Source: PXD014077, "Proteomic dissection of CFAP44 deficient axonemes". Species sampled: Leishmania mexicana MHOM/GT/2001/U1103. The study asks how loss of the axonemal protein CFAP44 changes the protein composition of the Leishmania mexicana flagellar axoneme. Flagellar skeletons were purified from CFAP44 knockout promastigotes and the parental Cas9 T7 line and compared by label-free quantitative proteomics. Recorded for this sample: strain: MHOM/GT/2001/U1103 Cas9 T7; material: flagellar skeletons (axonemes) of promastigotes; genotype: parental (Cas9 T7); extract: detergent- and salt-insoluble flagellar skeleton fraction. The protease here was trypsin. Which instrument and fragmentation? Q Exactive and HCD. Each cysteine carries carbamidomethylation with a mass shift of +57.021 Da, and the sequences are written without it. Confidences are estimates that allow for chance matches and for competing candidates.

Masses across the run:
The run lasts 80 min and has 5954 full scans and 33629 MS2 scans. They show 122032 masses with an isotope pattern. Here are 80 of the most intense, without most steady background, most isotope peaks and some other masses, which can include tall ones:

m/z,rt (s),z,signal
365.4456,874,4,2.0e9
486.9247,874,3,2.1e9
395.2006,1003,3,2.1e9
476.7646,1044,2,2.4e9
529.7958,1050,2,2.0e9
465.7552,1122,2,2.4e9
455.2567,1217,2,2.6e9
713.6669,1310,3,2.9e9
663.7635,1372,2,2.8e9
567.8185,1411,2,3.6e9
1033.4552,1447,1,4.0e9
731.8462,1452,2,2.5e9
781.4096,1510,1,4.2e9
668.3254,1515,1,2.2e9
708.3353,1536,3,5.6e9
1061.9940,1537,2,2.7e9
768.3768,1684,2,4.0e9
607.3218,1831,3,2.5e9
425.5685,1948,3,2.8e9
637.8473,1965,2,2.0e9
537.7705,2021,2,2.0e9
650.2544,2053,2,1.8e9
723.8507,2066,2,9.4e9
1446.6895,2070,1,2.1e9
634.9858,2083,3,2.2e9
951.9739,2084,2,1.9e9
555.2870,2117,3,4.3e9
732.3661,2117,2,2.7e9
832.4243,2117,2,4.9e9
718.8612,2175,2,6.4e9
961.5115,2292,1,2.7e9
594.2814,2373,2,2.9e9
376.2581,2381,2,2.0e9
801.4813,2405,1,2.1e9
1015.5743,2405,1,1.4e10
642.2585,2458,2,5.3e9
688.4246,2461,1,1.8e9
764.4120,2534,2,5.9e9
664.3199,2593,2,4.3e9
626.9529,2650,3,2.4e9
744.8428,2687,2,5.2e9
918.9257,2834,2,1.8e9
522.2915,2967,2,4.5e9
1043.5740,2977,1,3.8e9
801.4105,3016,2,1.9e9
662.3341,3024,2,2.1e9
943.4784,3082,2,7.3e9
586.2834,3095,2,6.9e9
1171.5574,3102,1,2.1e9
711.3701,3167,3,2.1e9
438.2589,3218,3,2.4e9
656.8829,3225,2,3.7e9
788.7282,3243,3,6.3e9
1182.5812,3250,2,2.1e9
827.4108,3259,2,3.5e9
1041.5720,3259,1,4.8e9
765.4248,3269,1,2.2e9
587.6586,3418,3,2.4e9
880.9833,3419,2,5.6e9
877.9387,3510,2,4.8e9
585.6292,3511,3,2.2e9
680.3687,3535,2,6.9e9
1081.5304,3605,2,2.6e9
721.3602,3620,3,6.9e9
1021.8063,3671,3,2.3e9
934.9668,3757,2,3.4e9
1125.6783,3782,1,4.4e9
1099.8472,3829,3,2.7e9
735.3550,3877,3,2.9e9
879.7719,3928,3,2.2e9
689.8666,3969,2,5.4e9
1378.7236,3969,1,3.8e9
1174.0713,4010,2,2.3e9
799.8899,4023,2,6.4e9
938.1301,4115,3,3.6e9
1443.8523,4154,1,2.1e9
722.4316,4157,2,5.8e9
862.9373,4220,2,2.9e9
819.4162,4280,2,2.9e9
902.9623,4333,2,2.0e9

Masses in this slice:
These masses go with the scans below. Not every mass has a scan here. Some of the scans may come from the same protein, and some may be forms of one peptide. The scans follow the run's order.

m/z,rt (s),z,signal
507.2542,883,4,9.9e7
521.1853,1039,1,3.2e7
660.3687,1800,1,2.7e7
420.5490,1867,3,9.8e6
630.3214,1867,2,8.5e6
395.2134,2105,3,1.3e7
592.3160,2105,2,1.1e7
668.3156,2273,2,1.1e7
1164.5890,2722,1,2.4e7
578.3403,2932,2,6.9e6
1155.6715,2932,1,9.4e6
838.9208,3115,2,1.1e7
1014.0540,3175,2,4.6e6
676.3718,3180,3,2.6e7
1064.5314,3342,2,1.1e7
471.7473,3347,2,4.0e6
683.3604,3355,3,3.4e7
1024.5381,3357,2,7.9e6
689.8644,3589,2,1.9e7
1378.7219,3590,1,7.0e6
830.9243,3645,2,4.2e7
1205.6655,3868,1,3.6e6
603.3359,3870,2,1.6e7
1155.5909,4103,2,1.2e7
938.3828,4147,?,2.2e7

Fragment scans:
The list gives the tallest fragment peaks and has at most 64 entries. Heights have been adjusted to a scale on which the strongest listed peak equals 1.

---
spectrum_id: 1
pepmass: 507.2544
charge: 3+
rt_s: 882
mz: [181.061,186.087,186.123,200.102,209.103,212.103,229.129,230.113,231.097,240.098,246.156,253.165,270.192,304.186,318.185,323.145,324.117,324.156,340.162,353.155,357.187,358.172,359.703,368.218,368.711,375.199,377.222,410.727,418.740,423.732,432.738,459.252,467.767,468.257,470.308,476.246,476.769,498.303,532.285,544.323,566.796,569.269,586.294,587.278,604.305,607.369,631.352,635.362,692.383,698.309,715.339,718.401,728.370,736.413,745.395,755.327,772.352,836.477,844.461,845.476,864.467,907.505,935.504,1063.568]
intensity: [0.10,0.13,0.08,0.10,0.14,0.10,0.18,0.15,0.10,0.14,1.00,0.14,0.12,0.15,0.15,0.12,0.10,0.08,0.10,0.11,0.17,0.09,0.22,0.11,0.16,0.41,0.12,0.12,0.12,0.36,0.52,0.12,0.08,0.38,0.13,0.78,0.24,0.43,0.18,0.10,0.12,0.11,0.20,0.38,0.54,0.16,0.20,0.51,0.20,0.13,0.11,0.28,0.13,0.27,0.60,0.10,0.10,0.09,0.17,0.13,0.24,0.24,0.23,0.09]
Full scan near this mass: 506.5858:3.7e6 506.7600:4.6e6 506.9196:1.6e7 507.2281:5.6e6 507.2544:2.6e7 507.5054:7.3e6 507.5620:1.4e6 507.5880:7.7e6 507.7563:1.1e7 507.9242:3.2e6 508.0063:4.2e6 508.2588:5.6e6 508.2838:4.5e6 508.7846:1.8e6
Peak annotations:
  544.323 y5
  631.352 y6 +S
  745.395 y7 +N
  844.461 y8 +V
  186.087 b2 +NA
  323.145 b3 +H
  728.370 y7-NH3
Best candidate: NAHASGHVNSGVNVR via the M+1 peak (fairly confident)
Protein: T-complex protein 1 subunit delta (LMXM_21_1090, E9AV93)

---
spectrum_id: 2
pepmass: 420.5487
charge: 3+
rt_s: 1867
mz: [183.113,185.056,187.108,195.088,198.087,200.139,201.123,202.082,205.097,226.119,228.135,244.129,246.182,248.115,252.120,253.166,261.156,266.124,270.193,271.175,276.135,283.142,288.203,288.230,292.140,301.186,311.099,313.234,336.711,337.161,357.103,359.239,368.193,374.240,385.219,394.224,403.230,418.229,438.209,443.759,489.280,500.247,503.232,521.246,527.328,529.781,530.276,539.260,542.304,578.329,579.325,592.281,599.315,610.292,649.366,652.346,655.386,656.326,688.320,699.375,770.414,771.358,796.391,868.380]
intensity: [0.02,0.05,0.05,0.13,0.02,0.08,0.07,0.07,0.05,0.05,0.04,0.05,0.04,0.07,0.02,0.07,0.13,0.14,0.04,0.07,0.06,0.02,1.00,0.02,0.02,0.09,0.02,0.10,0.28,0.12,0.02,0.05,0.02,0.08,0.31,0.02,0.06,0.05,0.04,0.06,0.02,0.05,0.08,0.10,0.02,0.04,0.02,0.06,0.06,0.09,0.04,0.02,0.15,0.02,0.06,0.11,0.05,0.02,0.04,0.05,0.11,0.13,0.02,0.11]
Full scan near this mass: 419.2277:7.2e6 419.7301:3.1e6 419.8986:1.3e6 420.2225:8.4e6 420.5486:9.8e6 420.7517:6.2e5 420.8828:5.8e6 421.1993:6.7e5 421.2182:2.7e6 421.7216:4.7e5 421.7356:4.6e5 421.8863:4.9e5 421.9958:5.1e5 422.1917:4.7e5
Peak annotations:
  288.203 y2 +IR
  403.230 y3 +D
  336.711 y5^2 +LR
  394.224 y6^2 +D
  443.759 y7^2 +V
  529.781 y9^2 +GD
  202.082 b2 +SN
  270.193 y2-H2O
  271.175 y2-NH3
  385.219 y3-H2O
  542.304 y4-NH3
  655.386 y5-NH3
  770.414 y6-NH3
  185.056 b2-NH3
  357.103 b4-NH3
  500.247 internal-DLRD
Best candidate: SNGDVDLRDIR (confident)
Protein: T-complex protein 1 subunit delta (LMXM_21_1090, E9AV93)

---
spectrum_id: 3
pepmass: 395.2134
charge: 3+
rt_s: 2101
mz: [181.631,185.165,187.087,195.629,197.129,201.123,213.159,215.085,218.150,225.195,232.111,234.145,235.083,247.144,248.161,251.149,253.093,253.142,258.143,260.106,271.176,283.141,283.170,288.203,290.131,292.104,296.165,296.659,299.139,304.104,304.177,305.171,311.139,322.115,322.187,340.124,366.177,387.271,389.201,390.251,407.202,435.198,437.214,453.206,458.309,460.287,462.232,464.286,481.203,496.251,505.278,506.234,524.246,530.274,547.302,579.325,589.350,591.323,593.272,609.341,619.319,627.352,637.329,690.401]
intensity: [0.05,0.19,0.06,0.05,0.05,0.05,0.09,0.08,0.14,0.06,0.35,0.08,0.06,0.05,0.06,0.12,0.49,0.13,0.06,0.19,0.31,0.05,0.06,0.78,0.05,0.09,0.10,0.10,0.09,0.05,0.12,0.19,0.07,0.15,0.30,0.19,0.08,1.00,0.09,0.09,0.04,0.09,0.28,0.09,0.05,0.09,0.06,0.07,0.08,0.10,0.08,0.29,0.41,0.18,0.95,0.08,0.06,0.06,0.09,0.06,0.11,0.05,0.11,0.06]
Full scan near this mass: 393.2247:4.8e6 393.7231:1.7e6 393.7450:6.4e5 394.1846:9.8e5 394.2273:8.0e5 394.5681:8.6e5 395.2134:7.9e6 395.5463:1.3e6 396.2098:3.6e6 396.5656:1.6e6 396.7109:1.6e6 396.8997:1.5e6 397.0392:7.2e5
Peak annotations:
  288.203 y2 +IR
  387.271 y3 +V
  547.302 y4 +C
  322.187 b3 +ALH
  437.214 b4 +D
  524.246 b5 +S
  637.329 b6 +L
  271.176 y2-NH3
  530.274 y4-NH3
  304.177 b3-H2O
  506.234 b5-H2O
  619.319 b6-H2O
  496.251 b9-H2O^2
  185.165 internal-VI-CO
  201.123 internal-SL
  213.159 internal-VI
  232.111 internal-CV-CO
  251.149 internal-LH
  253.093 internal-HD
  260.106 internal-CV
  322.115 internal-HDS-H2O
  340.124 internal-HDS
  366.177 internal-LHD
  453.206 internal-LHDS
Best candidate: ALHDSLCVIR (confident)
Protein: T-complex protein 1 subunit delta (LMXM_21_1090, E9AV93)

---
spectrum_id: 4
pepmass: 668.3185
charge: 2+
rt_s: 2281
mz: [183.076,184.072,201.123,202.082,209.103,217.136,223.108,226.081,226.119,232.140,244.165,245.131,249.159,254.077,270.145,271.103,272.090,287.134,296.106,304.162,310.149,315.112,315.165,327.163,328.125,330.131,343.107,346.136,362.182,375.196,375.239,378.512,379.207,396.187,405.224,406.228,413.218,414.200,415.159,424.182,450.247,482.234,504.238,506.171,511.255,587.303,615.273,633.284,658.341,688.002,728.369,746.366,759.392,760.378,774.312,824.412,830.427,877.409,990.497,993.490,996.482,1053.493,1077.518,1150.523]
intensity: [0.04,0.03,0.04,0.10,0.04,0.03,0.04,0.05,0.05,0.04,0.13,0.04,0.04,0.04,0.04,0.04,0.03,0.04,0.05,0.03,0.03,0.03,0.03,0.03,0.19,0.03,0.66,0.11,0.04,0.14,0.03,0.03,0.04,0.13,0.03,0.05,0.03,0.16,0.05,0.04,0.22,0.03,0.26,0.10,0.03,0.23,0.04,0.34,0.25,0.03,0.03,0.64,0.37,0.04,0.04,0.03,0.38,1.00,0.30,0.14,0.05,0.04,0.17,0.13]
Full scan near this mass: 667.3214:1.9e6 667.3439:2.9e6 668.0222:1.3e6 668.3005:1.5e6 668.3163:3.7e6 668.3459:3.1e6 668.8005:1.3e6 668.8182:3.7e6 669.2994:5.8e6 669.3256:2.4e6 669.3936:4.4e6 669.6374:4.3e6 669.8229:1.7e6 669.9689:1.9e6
Peak annotations:
  304.162 y2 +ER
  375.196 y3 +A
  504.238 y4 +E
  633.284 y5 +E
  746.366 y6 +L
  877.409 y7 +M
  990.497 y8 +L
  1077.518 y9 +S
  346.136 b4
  287.134 y2-NH3
  615.273 y5-H2O
  728.369 y6-H2O
  328.125 b4-H2O
  184.072 internal-SN-H2O
  201.123 internal-SL
  202.082 internal-SN
  217.136 internal-LM-CO
  245.131 internal-LM
  315.165 internal-NSL
  330.131 internal-EEA
Best candidate: GSNSLMLEEAER (fairly confident)
Protein: T-complex protein 1 subunit delta (LMXM_21_1090, E9AV93)

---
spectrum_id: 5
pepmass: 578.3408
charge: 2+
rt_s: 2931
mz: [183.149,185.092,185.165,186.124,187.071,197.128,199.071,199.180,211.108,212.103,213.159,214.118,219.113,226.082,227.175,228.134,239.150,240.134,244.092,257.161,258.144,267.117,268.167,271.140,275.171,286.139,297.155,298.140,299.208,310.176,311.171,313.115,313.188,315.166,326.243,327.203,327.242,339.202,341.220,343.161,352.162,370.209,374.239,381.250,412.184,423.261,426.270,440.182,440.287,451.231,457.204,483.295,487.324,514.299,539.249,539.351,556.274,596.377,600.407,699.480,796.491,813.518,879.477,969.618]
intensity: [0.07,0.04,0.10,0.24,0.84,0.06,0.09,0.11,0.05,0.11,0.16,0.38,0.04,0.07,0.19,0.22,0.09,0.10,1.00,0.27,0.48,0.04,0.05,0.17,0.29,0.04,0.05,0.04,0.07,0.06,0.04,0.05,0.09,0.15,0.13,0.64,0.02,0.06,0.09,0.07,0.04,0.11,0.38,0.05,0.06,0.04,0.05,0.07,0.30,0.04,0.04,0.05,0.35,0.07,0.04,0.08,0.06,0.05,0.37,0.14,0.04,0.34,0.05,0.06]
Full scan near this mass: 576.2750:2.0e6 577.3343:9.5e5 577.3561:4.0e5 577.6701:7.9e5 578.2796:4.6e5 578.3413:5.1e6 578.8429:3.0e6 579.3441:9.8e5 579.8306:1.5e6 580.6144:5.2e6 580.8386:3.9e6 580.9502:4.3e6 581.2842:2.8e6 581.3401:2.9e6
Peak annotations:
  275.171 y2 +QK
  374.239 y3 +V
  487.324 y4 +L
  600.407 y5 +L
  699.480 y6 +V
  813.518 y7 +N
  969.618 y9 +GV
  187.071 b2 +DA
  244.092 b3 +G
  343.161 b4 +V
  457.204 b5 +N
  556.274 b6 +V
  257.161 y2-H2O
  258.144 y2-NH3
  796.491 y7-NH3
  226.082 b3-H2O
  440.182 b5-NH3
  539.249 b6-NH3
  315.166 a4
  185.165 internal-VL-CO
  186.124 internal-VN-CO
  199.180 internal-LL-CO
  213.159 internal-VL
  214.118 internal-VN
  227.175 internal-LL
  228.134 internal-VQ
  271.140 internal-GVN
  313.188 internal-VNV
  326.243 internal-VLL
  327.203 internal-NVL
  341.220 internal-LVQ
  370.209 internal-GVNV
  426.270 internal-VNVL
  440.287 internal-NVLL
Best candidate: DAGVNVLLVQK (confident)
Protein: T-complex protein 1 subunit delta (LMXM_21_1090, E9AV93)

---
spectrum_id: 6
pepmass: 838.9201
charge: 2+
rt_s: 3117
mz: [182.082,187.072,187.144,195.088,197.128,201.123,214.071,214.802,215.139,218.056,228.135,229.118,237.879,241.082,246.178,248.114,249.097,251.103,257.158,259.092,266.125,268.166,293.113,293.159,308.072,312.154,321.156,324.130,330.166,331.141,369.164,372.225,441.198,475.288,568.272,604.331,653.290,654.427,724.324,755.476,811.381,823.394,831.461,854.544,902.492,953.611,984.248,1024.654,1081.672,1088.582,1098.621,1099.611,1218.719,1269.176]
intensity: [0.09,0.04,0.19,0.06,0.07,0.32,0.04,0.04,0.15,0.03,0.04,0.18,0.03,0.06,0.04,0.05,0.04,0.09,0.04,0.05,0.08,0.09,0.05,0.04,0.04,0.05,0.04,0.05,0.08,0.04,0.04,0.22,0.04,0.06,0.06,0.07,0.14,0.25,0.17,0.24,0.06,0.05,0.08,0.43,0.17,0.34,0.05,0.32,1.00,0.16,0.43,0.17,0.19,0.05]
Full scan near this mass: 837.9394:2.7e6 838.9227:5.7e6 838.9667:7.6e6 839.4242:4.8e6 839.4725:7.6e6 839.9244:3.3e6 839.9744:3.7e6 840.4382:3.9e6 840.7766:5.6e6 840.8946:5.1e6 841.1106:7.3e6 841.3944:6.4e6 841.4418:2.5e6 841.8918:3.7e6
Peak annotations:
  475.288 y4
  604.331 y5 +E
  831.461 y7 +NL
  902.492 y8 +A
  1098.621 y10 +PV
  215.139 b2 +TL
  197.128 b2-H2O
  187.144 a2
Best candidate: TLGCM(+15.99)PVANLENLTK (fairly confident)
Protein: T-complex protein 1 subunit delta (LMXM_21_1090, E9AV93)
Probably mixed in: DITEHGAVVTPVALVR [z=2] - b2 229.118, b3 330.166, b6 653.290, y6 654.427, b7 724.324, y7 755.476, b8 823.394, y8 854.544, y9 953.611, y10 1024.654, y11 1081.672

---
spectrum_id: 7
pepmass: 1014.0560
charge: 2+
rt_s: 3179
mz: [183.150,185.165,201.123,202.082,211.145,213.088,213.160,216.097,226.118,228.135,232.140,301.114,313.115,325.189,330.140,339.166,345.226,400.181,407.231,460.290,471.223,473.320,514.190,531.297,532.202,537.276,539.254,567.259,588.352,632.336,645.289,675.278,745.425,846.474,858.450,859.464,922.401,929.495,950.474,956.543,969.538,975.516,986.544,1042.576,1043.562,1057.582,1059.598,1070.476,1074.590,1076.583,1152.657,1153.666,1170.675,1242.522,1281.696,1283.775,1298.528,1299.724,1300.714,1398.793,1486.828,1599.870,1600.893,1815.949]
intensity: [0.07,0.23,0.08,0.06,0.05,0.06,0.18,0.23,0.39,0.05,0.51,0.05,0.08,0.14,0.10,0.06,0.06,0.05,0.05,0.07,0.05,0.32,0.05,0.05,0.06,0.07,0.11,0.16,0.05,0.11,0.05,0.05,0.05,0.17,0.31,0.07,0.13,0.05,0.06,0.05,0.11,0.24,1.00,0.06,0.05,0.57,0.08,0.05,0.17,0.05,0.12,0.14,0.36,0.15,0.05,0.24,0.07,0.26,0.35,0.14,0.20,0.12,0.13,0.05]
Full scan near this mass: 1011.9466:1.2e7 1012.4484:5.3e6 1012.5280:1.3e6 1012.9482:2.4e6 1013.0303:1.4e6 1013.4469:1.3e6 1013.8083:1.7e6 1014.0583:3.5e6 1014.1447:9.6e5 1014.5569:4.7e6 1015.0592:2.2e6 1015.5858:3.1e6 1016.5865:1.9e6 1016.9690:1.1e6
Peak annotations:
  473.320 y4
  588.352 y5 +D
  986.544 y9
  1057.582 y10 +A
  1170.675 y11 +L
  1283.775 y12 +L
  1398.793 y13 +D
  1599.870 y15 +NS
  213.160 b2 +VI
  969.538 y9-NH3
  1152.657 y11-H2O
  1153.666 y11-NH3
  185.165 a2
Best candidate: VISQNSDLLAPMAVDAVRK (confident)
Protein: T-complex protein 1 subunit delta (LMXM_21_1090, E9AV93)

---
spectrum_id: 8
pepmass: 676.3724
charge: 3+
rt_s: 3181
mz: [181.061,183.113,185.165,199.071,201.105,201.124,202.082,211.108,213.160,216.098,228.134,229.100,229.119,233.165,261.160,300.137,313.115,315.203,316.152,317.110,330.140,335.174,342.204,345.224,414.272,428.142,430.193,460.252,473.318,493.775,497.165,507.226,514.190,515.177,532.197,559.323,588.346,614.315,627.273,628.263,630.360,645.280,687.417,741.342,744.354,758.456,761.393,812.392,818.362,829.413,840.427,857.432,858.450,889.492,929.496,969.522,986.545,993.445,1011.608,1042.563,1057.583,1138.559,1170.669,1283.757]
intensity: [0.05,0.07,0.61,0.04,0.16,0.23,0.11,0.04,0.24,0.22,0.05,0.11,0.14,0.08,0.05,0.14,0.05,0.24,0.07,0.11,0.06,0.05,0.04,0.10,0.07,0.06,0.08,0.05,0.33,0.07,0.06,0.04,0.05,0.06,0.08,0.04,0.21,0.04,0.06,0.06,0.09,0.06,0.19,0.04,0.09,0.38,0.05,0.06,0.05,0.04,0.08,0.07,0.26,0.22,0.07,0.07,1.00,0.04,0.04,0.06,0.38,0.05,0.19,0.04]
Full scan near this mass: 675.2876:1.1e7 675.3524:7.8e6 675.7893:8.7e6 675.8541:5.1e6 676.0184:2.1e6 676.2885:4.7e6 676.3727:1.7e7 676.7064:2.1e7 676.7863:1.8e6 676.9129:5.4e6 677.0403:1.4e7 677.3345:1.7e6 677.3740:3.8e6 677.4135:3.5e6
The same neutral mass as scan 7, at another charge and at about the same time. The peaks in common include that scan's b2, y4, y5, y9, y10, y11 and y12.
Peak annotations:
  473.318 y4
  588.346 y5 +D
  687.417 y6 +V
  758.456 y7 +A
  889.492 y8 +M
  986.545 y9 +P
  493.775 y9^2
  1057.583 y10 +A
  1170.669 y11 +L
  1283.757 y12 +L
  213.160 b2 +VI
  744.354 b7
  857.432 b8 +L
  969.522 y9-NH3
  185.165 a2
  183.113 internal-IS-H2O
  201.105 internal-PM-CO
  201.124 internal-IS
  202.082 internal-NS
  216.098 internal-SQ
  229.100 internal-PM
  229.119 internal-DL
  300.137 internal-APM
  316.152 internal-SDL
  317.110 internal-NSD
  330.140 internal-SQN
  342.204 internal-DLL
  430.193 internal-NSDL
Best candidate: VISQNSDLLAPMAVDAVRK (confident)
Protein: T-complex protein 1 subunit delta (LMXM_21_1090, E9AV93)

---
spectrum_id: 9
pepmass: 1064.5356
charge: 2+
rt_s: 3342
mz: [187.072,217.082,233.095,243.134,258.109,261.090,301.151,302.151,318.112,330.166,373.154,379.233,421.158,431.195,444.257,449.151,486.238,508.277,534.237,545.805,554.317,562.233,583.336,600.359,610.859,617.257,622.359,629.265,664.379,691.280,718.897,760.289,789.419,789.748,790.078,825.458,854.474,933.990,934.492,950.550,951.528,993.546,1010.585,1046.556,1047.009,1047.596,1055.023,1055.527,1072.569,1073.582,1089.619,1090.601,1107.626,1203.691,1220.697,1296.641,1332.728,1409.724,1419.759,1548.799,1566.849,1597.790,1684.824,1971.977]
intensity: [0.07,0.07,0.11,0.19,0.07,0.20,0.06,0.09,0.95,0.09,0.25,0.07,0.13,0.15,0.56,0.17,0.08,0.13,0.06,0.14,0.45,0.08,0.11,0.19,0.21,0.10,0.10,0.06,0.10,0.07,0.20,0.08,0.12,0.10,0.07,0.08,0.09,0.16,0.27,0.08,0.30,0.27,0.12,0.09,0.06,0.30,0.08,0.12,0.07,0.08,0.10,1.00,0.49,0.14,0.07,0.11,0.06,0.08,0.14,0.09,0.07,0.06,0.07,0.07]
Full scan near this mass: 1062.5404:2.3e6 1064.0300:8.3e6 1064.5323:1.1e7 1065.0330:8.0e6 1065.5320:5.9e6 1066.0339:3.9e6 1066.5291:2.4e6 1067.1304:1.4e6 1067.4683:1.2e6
Peak annotations:
  1296.641 y11
  1409.724 y12 +L
  1684.824 y14 +M(+15.99)Q
  1971.977 y17 +STV
  444.257 b4
  1055.527 p-H2O^2
Best candidate: RSTVM(+15.99)QLLETYSDVVQSR (doubtful)
Protein: Uncharacterized protein (LMXM_20_1410, E9AUT0), if the peptide is right

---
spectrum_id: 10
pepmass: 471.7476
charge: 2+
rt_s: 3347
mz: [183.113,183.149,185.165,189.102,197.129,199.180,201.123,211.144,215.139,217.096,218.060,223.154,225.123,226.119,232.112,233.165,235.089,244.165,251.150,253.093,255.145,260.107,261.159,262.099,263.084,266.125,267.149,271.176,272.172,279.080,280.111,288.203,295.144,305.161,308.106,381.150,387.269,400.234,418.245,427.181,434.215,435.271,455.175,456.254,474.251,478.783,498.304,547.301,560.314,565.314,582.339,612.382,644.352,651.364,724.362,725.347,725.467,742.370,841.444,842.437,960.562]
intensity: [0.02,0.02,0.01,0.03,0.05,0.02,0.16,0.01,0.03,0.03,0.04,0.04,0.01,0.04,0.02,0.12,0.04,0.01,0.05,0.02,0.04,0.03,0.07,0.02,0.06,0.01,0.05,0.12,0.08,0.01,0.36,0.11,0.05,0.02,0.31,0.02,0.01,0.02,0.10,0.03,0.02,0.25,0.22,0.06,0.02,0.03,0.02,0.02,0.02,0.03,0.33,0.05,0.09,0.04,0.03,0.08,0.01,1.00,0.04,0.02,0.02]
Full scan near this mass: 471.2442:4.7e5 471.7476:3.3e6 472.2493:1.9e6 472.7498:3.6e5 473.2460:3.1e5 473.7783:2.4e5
Peak annotations:
  288.203 y2 +LR
  435.271 y3 +F
  582.339 y4 +F
  742.370 y5 +C
  841.444 y6 +V
  201.123 b2 +TV
  271.176 y2-NH3
  418.245 y3-NH3
  565.314 y4-NH3
  725.347 y5-NH3
  183.113 b2-H2O
  232.112 internal-VC-CO
  233.165 internal-FL-CO
  260.107 internal-VC
  261.159 internal-FL
  267.149 internal-FF-CO
  280.111 internal-CF-CO
  295.144 internal-FF
  308.106 internal-CF
  455.175 internal-CFF
Best candidate: TVCFFLR (confident)
Protein: T-complex protein 1 subunit delta (LMXM_21_1090, E9AV93)

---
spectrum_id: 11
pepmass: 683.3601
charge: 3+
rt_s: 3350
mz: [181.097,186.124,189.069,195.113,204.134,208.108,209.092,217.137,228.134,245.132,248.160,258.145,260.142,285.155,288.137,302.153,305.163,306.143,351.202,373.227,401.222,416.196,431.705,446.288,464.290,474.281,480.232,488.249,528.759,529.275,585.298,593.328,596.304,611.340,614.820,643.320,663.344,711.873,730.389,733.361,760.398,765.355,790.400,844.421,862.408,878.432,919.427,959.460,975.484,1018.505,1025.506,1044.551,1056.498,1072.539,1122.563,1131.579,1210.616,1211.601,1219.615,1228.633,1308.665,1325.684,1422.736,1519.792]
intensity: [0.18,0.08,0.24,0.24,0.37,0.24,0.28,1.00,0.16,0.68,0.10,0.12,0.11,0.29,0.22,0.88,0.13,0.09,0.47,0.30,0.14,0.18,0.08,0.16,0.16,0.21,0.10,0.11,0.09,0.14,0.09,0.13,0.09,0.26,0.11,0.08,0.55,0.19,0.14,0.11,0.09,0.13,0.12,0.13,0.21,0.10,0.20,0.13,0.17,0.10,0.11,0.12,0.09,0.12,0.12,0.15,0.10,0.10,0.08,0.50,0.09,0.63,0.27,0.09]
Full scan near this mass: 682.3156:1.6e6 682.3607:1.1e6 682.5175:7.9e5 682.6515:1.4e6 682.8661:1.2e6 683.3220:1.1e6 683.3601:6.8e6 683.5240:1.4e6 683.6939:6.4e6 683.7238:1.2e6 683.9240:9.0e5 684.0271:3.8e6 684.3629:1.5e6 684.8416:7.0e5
Peak annotations:
  204.134 y2 +GK
  351.202 y3 +F
  464.290 y4 +L
  593.328 y5 +E
  730.389 y6 +H
  1044.551 y9 +SLN
  1131.579 y10 +S
  1228.633 y11 +P
  614.820 y11^2
  1325.684 y12 +P
  663.344 y12^2
  1422.736 y13 +P
  711.873 y13^2
  1519.792 y14 +P
  760.398 y14^2
  245.132 b2 +IM
  302.153 b3 +G
  401.222 b4 +V
  529.275 b5 +Q
  186.124 y2-H2O
  1210.616 y11-H2O
  1211.601 y11-NH3
  1308.665 y12-NH3
  217.137 a2
  373.227 a4
  189.069 internal-MG
  195.113 internal-PP
  228.134 internal-VQ
  285.155 internal-GVQ
  288.137 internal-MGV
  416.196 internal-MGVQ
  596.304 internal-PPSSLN
Best candidate: IMGVQPPPPSSLNHELFGK (confident)
Protein: T-complex protein 1 subunit delta (LMXM_21_1090, E9AV93)

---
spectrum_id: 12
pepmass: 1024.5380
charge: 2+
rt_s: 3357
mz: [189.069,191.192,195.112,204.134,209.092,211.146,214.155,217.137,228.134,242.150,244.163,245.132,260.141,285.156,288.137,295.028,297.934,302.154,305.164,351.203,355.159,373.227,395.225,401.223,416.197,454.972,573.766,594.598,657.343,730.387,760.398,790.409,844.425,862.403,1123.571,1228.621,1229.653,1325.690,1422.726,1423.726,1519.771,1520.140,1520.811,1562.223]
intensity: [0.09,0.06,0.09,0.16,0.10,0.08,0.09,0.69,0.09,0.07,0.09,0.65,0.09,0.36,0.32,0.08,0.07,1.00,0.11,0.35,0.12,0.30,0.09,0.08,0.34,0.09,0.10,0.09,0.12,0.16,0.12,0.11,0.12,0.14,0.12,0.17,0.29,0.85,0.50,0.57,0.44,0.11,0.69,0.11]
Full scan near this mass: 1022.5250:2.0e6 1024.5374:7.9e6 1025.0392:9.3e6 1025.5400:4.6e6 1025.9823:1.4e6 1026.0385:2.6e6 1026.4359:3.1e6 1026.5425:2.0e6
Same neutral mass as scan 11, in a different charge state and at about the same time. Shared peaks include scan 11's y2, y3, y6, y11, y12, y13, y14 and y14^2.
Peak annotations:
  204.134 y2 +GK
  351.203 y3 +F
  730.387 y6 +HEL
  844.425 y7 +N
  1228.621 y11
  1325.690 y12 +P
  1422.726 y13 +P
  1519.771 y14 +P
  760.398 y14^2
  245.132 b2 +IM
  302.154 b3 +G
  401.223 b4 +V
  217.137 a2
  373.227 a4
  189.069 internal-MG
  195.112 internal-PP
  228.134 internal-VQ
  285.156 internal-GVQ
  288.137 internal-MGV
  416.197 internal-MGVQ
  1423.726 y13 M+1
Best candidate: IMGVQPPPPSSLNHELFGK (confident)
Protein: T-complex protein 1 subunit delta (LMXM_21_1090, E9AV93)

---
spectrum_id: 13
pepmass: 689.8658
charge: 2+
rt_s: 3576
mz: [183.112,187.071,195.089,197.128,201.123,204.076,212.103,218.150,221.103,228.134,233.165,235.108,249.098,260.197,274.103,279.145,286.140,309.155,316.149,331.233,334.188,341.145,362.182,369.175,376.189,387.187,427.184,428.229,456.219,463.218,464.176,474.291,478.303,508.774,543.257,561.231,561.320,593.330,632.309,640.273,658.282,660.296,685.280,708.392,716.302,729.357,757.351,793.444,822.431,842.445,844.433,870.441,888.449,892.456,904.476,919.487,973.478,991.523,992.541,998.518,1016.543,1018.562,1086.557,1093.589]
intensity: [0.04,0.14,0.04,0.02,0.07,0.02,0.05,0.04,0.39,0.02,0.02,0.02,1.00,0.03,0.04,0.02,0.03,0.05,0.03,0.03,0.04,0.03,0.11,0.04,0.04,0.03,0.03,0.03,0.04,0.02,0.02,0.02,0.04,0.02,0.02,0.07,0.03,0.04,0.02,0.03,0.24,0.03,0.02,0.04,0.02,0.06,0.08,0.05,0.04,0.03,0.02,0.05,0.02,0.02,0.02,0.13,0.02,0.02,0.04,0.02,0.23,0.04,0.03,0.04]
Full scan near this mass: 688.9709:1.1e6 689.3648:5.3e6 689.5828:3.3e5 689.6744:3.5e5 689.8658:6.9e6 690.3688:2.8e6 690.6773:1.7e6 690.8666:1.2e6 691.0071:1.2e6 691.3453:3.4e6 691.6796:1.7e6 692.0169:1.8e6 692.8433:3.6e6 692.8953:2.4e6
Peak annotations:
  218.150 y2 +AK
  331.233 y3 +L
  478.303 y4 +F
  593.330 y5 +D
  793.444 y7 +SL
  992.541 y9 +AQ
  1093.589 y10 +T
  187.071 b2 +DA
  286.140 b3 +V
  387.187 b4 +T
  201.123 y2-NH3
  904.476 y8-NH3
  369.175 b4-H2O
Best candidate: DAVTAQSLDFLAK (fairly confident)
Protein: T-complex protein 1 subunit delta (LMXM_21_1090, E9AV93)

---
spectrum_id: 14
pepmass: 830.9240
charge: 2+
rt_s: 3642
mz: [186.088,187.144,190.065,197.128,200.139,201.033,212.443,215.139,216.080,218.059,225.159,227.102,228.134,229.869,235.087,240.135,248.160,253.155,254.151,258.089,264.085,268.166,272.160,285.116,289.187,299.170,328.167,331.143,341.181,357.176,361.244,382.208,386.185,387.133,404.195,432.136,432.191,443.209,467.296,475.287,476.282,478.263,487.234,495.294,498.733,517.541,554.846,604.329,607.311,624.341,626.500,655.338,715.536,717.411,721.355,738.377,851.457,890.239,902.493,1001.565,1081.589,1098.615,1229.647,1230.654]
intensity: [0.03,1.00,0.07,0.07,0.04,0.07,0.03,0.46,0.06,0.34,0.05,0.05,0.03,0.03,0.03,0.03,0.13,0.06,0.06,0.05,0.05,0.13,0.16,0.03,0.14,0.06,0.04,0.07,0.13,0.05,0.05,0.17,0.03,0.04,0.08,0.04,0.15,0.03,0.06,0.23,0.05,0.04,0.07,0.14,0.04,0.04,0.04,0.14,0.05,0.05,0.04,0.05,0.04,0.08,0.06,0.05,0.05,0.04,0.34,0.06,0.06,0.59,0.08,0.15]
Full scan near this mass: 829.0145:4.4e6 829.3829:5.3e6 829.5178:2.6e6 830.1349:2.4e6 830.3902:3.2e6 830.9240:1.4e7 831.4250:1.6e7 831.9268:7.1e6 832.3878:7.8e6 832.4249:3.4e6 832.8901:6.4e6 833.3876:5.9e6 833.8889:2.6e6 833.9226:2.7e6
Compared with scan 6, this peptide measures about 15.99 Da lighter. Shared peaks include that scan's b2, y4, y5, y8 and y10.
Peak annotations:
  248.160 y2 +TK
  361.244 y3 +L
  475.287 y4 +N
  604.329 y5 +E
  717.411 y6 +L
  902.493 y8 +AN
  1001.565 y9 +V
  1098.615 y10 +P
  1229.647 y11 +M
  215.139 b2 +TL
  272.160 b3 +G
  432.191 b4 +C
  1081.589 y10-NH3
  197.128 b2-H2O
  254.151 b3-H2O
  187.144 a2
  404.195 a4
  186.088 internal-AN
  190.065 internal-GC-CO
  200.139 internal-NL-CO
  218.059 internal-GC
  228.134 internal-NL
  268.166 internal-PVA
  299.170 internal-ANL
  328.167 internal-MPV
  331.143 internal-LGC
  357.176 internal-NLE
  382.208 internal-PVAN
  495.294 internal-PVANL
Best candidate: TLGCMPVANLENLTK (confident)
Protein: T-complex protein 1 subunit delta (LMXM_21_1090, E9AV93)

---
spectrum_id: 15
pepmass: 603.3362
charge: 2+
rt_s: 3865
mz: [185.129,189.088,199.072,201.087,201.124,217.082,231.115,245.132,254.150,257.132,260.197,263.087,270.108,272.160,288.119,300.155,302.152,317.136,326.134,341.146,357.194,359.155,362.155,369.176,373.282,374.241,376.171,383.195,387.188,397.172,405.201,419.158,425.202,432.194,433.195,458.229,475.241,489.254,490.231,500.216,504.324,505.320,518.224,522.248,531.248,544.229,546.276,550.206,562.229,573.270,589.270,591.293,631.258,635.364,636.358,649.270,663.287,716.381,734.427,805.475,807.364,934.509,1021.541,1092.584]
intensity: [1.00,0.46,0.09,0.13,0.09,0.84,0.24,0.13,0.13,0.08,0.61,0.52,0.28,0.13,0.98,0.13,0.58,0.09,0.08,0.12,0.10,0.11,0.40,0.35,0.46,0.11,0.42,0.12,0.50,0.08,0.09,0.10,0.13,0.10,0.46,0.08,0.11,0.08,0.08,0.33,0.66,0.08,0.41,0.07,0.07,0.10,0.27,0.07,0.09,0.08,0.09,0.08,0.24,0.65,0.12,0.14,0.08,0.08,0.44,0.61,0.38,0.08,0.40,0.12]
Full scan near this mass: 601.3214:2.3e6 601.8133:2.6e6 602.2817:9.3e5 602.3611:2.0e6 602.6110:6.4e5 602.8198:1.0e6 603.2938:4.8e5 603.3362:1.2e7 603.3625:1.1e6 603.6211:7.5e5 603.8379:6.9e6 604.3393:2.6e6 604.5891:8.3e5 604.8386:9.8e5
Peak annotations:
  260.197 y2 +LK
  373.282 y3 +I
  504.324 y4 +M
  635.364 y5 +M
  734.427 y6 +V
  805.475 y7 +A
  934.509 y8 +E
  1021.541 y9 +S
  1092.584 y10 +A
  185.129 b2 +LA
  272.160 b3 +S
  254.150 b3-H2O
  383.195 b4-H2O
  270.108 internal-ASE-H2O
  288.119 internal-ASE
  300.155 internal-EAV
  302.152 internal-AVM
  359.155 internal-ASEA
  362.155 internal-VMM
  376.171 internal-MMI
  387.188 internal-SEAV
  433.195 internal-AVMM
  475.241 internal-VMMI
  489.254 internal-MMIL
Best candidate: LASEAVMMILK (confident)
Protein: T-complex protein 1 subunit delta (LMXM_21_1090, E9AV93)

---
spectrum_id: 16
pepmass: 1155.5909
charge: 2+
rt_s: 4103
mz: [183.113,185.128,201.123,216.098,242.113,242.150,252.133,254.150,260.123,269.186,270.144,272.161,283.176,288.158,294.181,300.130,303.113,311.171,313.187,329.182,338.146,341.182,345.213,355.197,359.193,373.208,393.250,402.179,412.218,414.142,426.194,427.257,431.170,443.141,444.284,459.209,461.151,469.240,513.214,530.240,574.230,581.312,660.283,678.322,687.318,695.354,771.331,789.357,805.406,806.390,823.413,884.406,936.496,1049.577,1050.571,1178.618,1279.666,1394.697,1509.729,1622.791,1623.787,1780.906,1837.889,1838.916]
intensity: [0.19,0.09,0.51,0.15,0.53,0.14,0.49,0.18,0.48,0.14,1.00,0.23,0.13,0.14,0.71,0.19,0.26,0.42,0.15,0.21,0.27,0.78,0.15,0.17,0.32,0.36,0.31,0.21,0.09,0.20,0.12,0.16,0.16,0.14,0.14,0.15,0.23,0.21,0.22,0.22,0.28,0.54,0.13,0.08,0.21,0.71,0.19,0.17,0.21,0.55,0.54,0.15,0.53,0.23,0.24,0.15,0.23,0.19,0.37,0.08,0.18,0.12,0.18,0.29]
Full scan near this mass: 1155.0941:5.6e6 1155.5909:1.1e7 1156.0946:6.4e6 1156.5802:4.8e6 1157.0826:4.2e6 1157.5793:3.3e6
Peak annotations:
  294.181 y2 +FK
  393.250 y3 +V
  581.312 y5 +GM
  695.354 y6 +N
  823.413 y7 +Q
  936.496 y8 +I
  1049.577 y9 +L
  1178.618 y10 +E
  1279.666 y11 +T
  1394.697 y12 +D
  1509.729 y13 +D
  1837.889 y17
  201.123 b2 +VT
  288.158 b3 +S
  359.193 b4 +A
  678.322 y6-NH3
  806.390 y7-NH3
  183.113 b2-H2O
  270.144 b3-H2O
  341.182 b4-H2O
  185.128 internal-AL
  216.098 internal-GGT
  242.113 internal-TSA-H2O
  242.150 internal-IQ
  254.150 internal-SAL-H2O
  260.123 internal-TSA
  272.161 internal-SAL
  300.130 internal-QNG
  303.113 internal-NGM
  329.182 internal-SALG
  373.208 internal-TSAL
  402.179 internal-NGMV
  431.170 internal-QNGM
  459.209 internal-DTEL
  461.151 internal-DDTE
  1050.571 y9 M+1
Best candidate: VTSALGGTIDDTELIQNGMVFK via the M+1 peak (confident)
Protein: T-complex protein 1 subunit delta (LMXM_21_1090, E9AV93)

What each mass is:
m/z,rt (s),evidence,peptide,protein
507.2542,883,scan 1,NAHASGHVNSGVNVR via the M+1 peak,T-complex protein 1 subunit delta (E9AV93)
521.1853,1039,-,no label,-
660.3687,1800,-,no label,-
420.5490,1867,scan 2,SNGDVDLRDIR,T-complex protein 1 subunit delta (E9AV93)
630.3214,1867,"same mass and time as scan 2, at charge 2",SNGDVDLRDIR,T-complex protein 1 subunit delta (E9AV93)
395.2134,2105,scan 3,ALHDSLCVIR,T-complex protein 1 subunit delta (E9AV93)
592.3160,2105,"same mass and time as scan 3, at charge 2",ALHDSLCVIR,T-complex protein 1 subunit delta (E9AV93)
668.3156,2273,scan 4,GSNSLMLEEAER,T-complex protein 1 subunit delta (E9AV93)
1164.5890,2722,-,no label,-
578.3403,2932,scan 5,DAGVNVLLVQK,T-complex protein 1 subunit delta (E9AV93)
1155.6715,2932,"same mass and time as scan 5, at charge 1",DAGVNVLLVQK,T-complex protein 1 subunit delta (E9AV93)
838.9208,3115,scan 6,TLGCM(+15.99)PVANLENLTK,T-complex protein 1 subunit delta (E9AV93)
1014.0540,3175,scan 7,VISQNSDLLAPMAVDAVRK,T-complex protein 1 subunit delta (E9AV93)
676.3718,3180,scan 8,VISQNSDLLAPMAVDAVRK,T-complex protein 1 subunit delta (E9AV93)
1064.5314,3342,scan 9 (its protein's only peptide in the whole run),RSTVM(+15.99)QLLETYSDVVQSR (only a guess),"Uncharacterized protein (E9AUT0), if the peptide is right (rests on one peptide)"
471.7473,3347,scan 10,TVCFFLR,T-complex protein 1 subunit delta (E9AV93)
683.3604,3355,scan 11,IMGVQPPPPSSLNHELFGK,T-complex protein 1 subunit delta (E9AV93)
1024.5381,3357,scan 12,IMGVQPPPPSSLNHELFGK,T-complex protein 1 subunit delta (E9AV93)
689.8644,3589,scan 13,DAVTAQSLDFLAK,T-complex protein 1 subunit delta (E9AV93)
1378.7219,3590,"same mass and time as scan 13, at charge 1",DAVTAQSLDFLAK,T-complex protein 1 subunit delta (E9AV93)
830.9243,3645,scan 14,TLGCMPVANLENLTK,T-complex protein 1 subunit delta (E9AV93)
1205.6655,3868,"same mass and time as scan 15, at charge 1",LASEAVMMILK,T-complex protein 1 subunit delta (E9AV93)
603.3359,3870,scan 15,LASEAVMMILK,T-complex protein 1 subunit delta (E9AV93)
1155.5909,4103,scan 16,VTSALGGTIDDTELIQNGMVFK via the M+1 peak,T-complex protein 1 subunit delta (E9AV93)
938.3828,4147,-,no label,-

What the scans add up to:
- Scans 1, 2, 3, 4, 5, 6, 7, 8, 10, 11, 12, 13, 14, 15 and 16: 12 peptides of T-complex protein 1 subunit delta (LMXM_21_1090, E9AV93). These scans cover residues 175-193, 197-229, 293-303, 308-320, 340-354, 376-423, 493-507 and 532-542 of its 551 residues.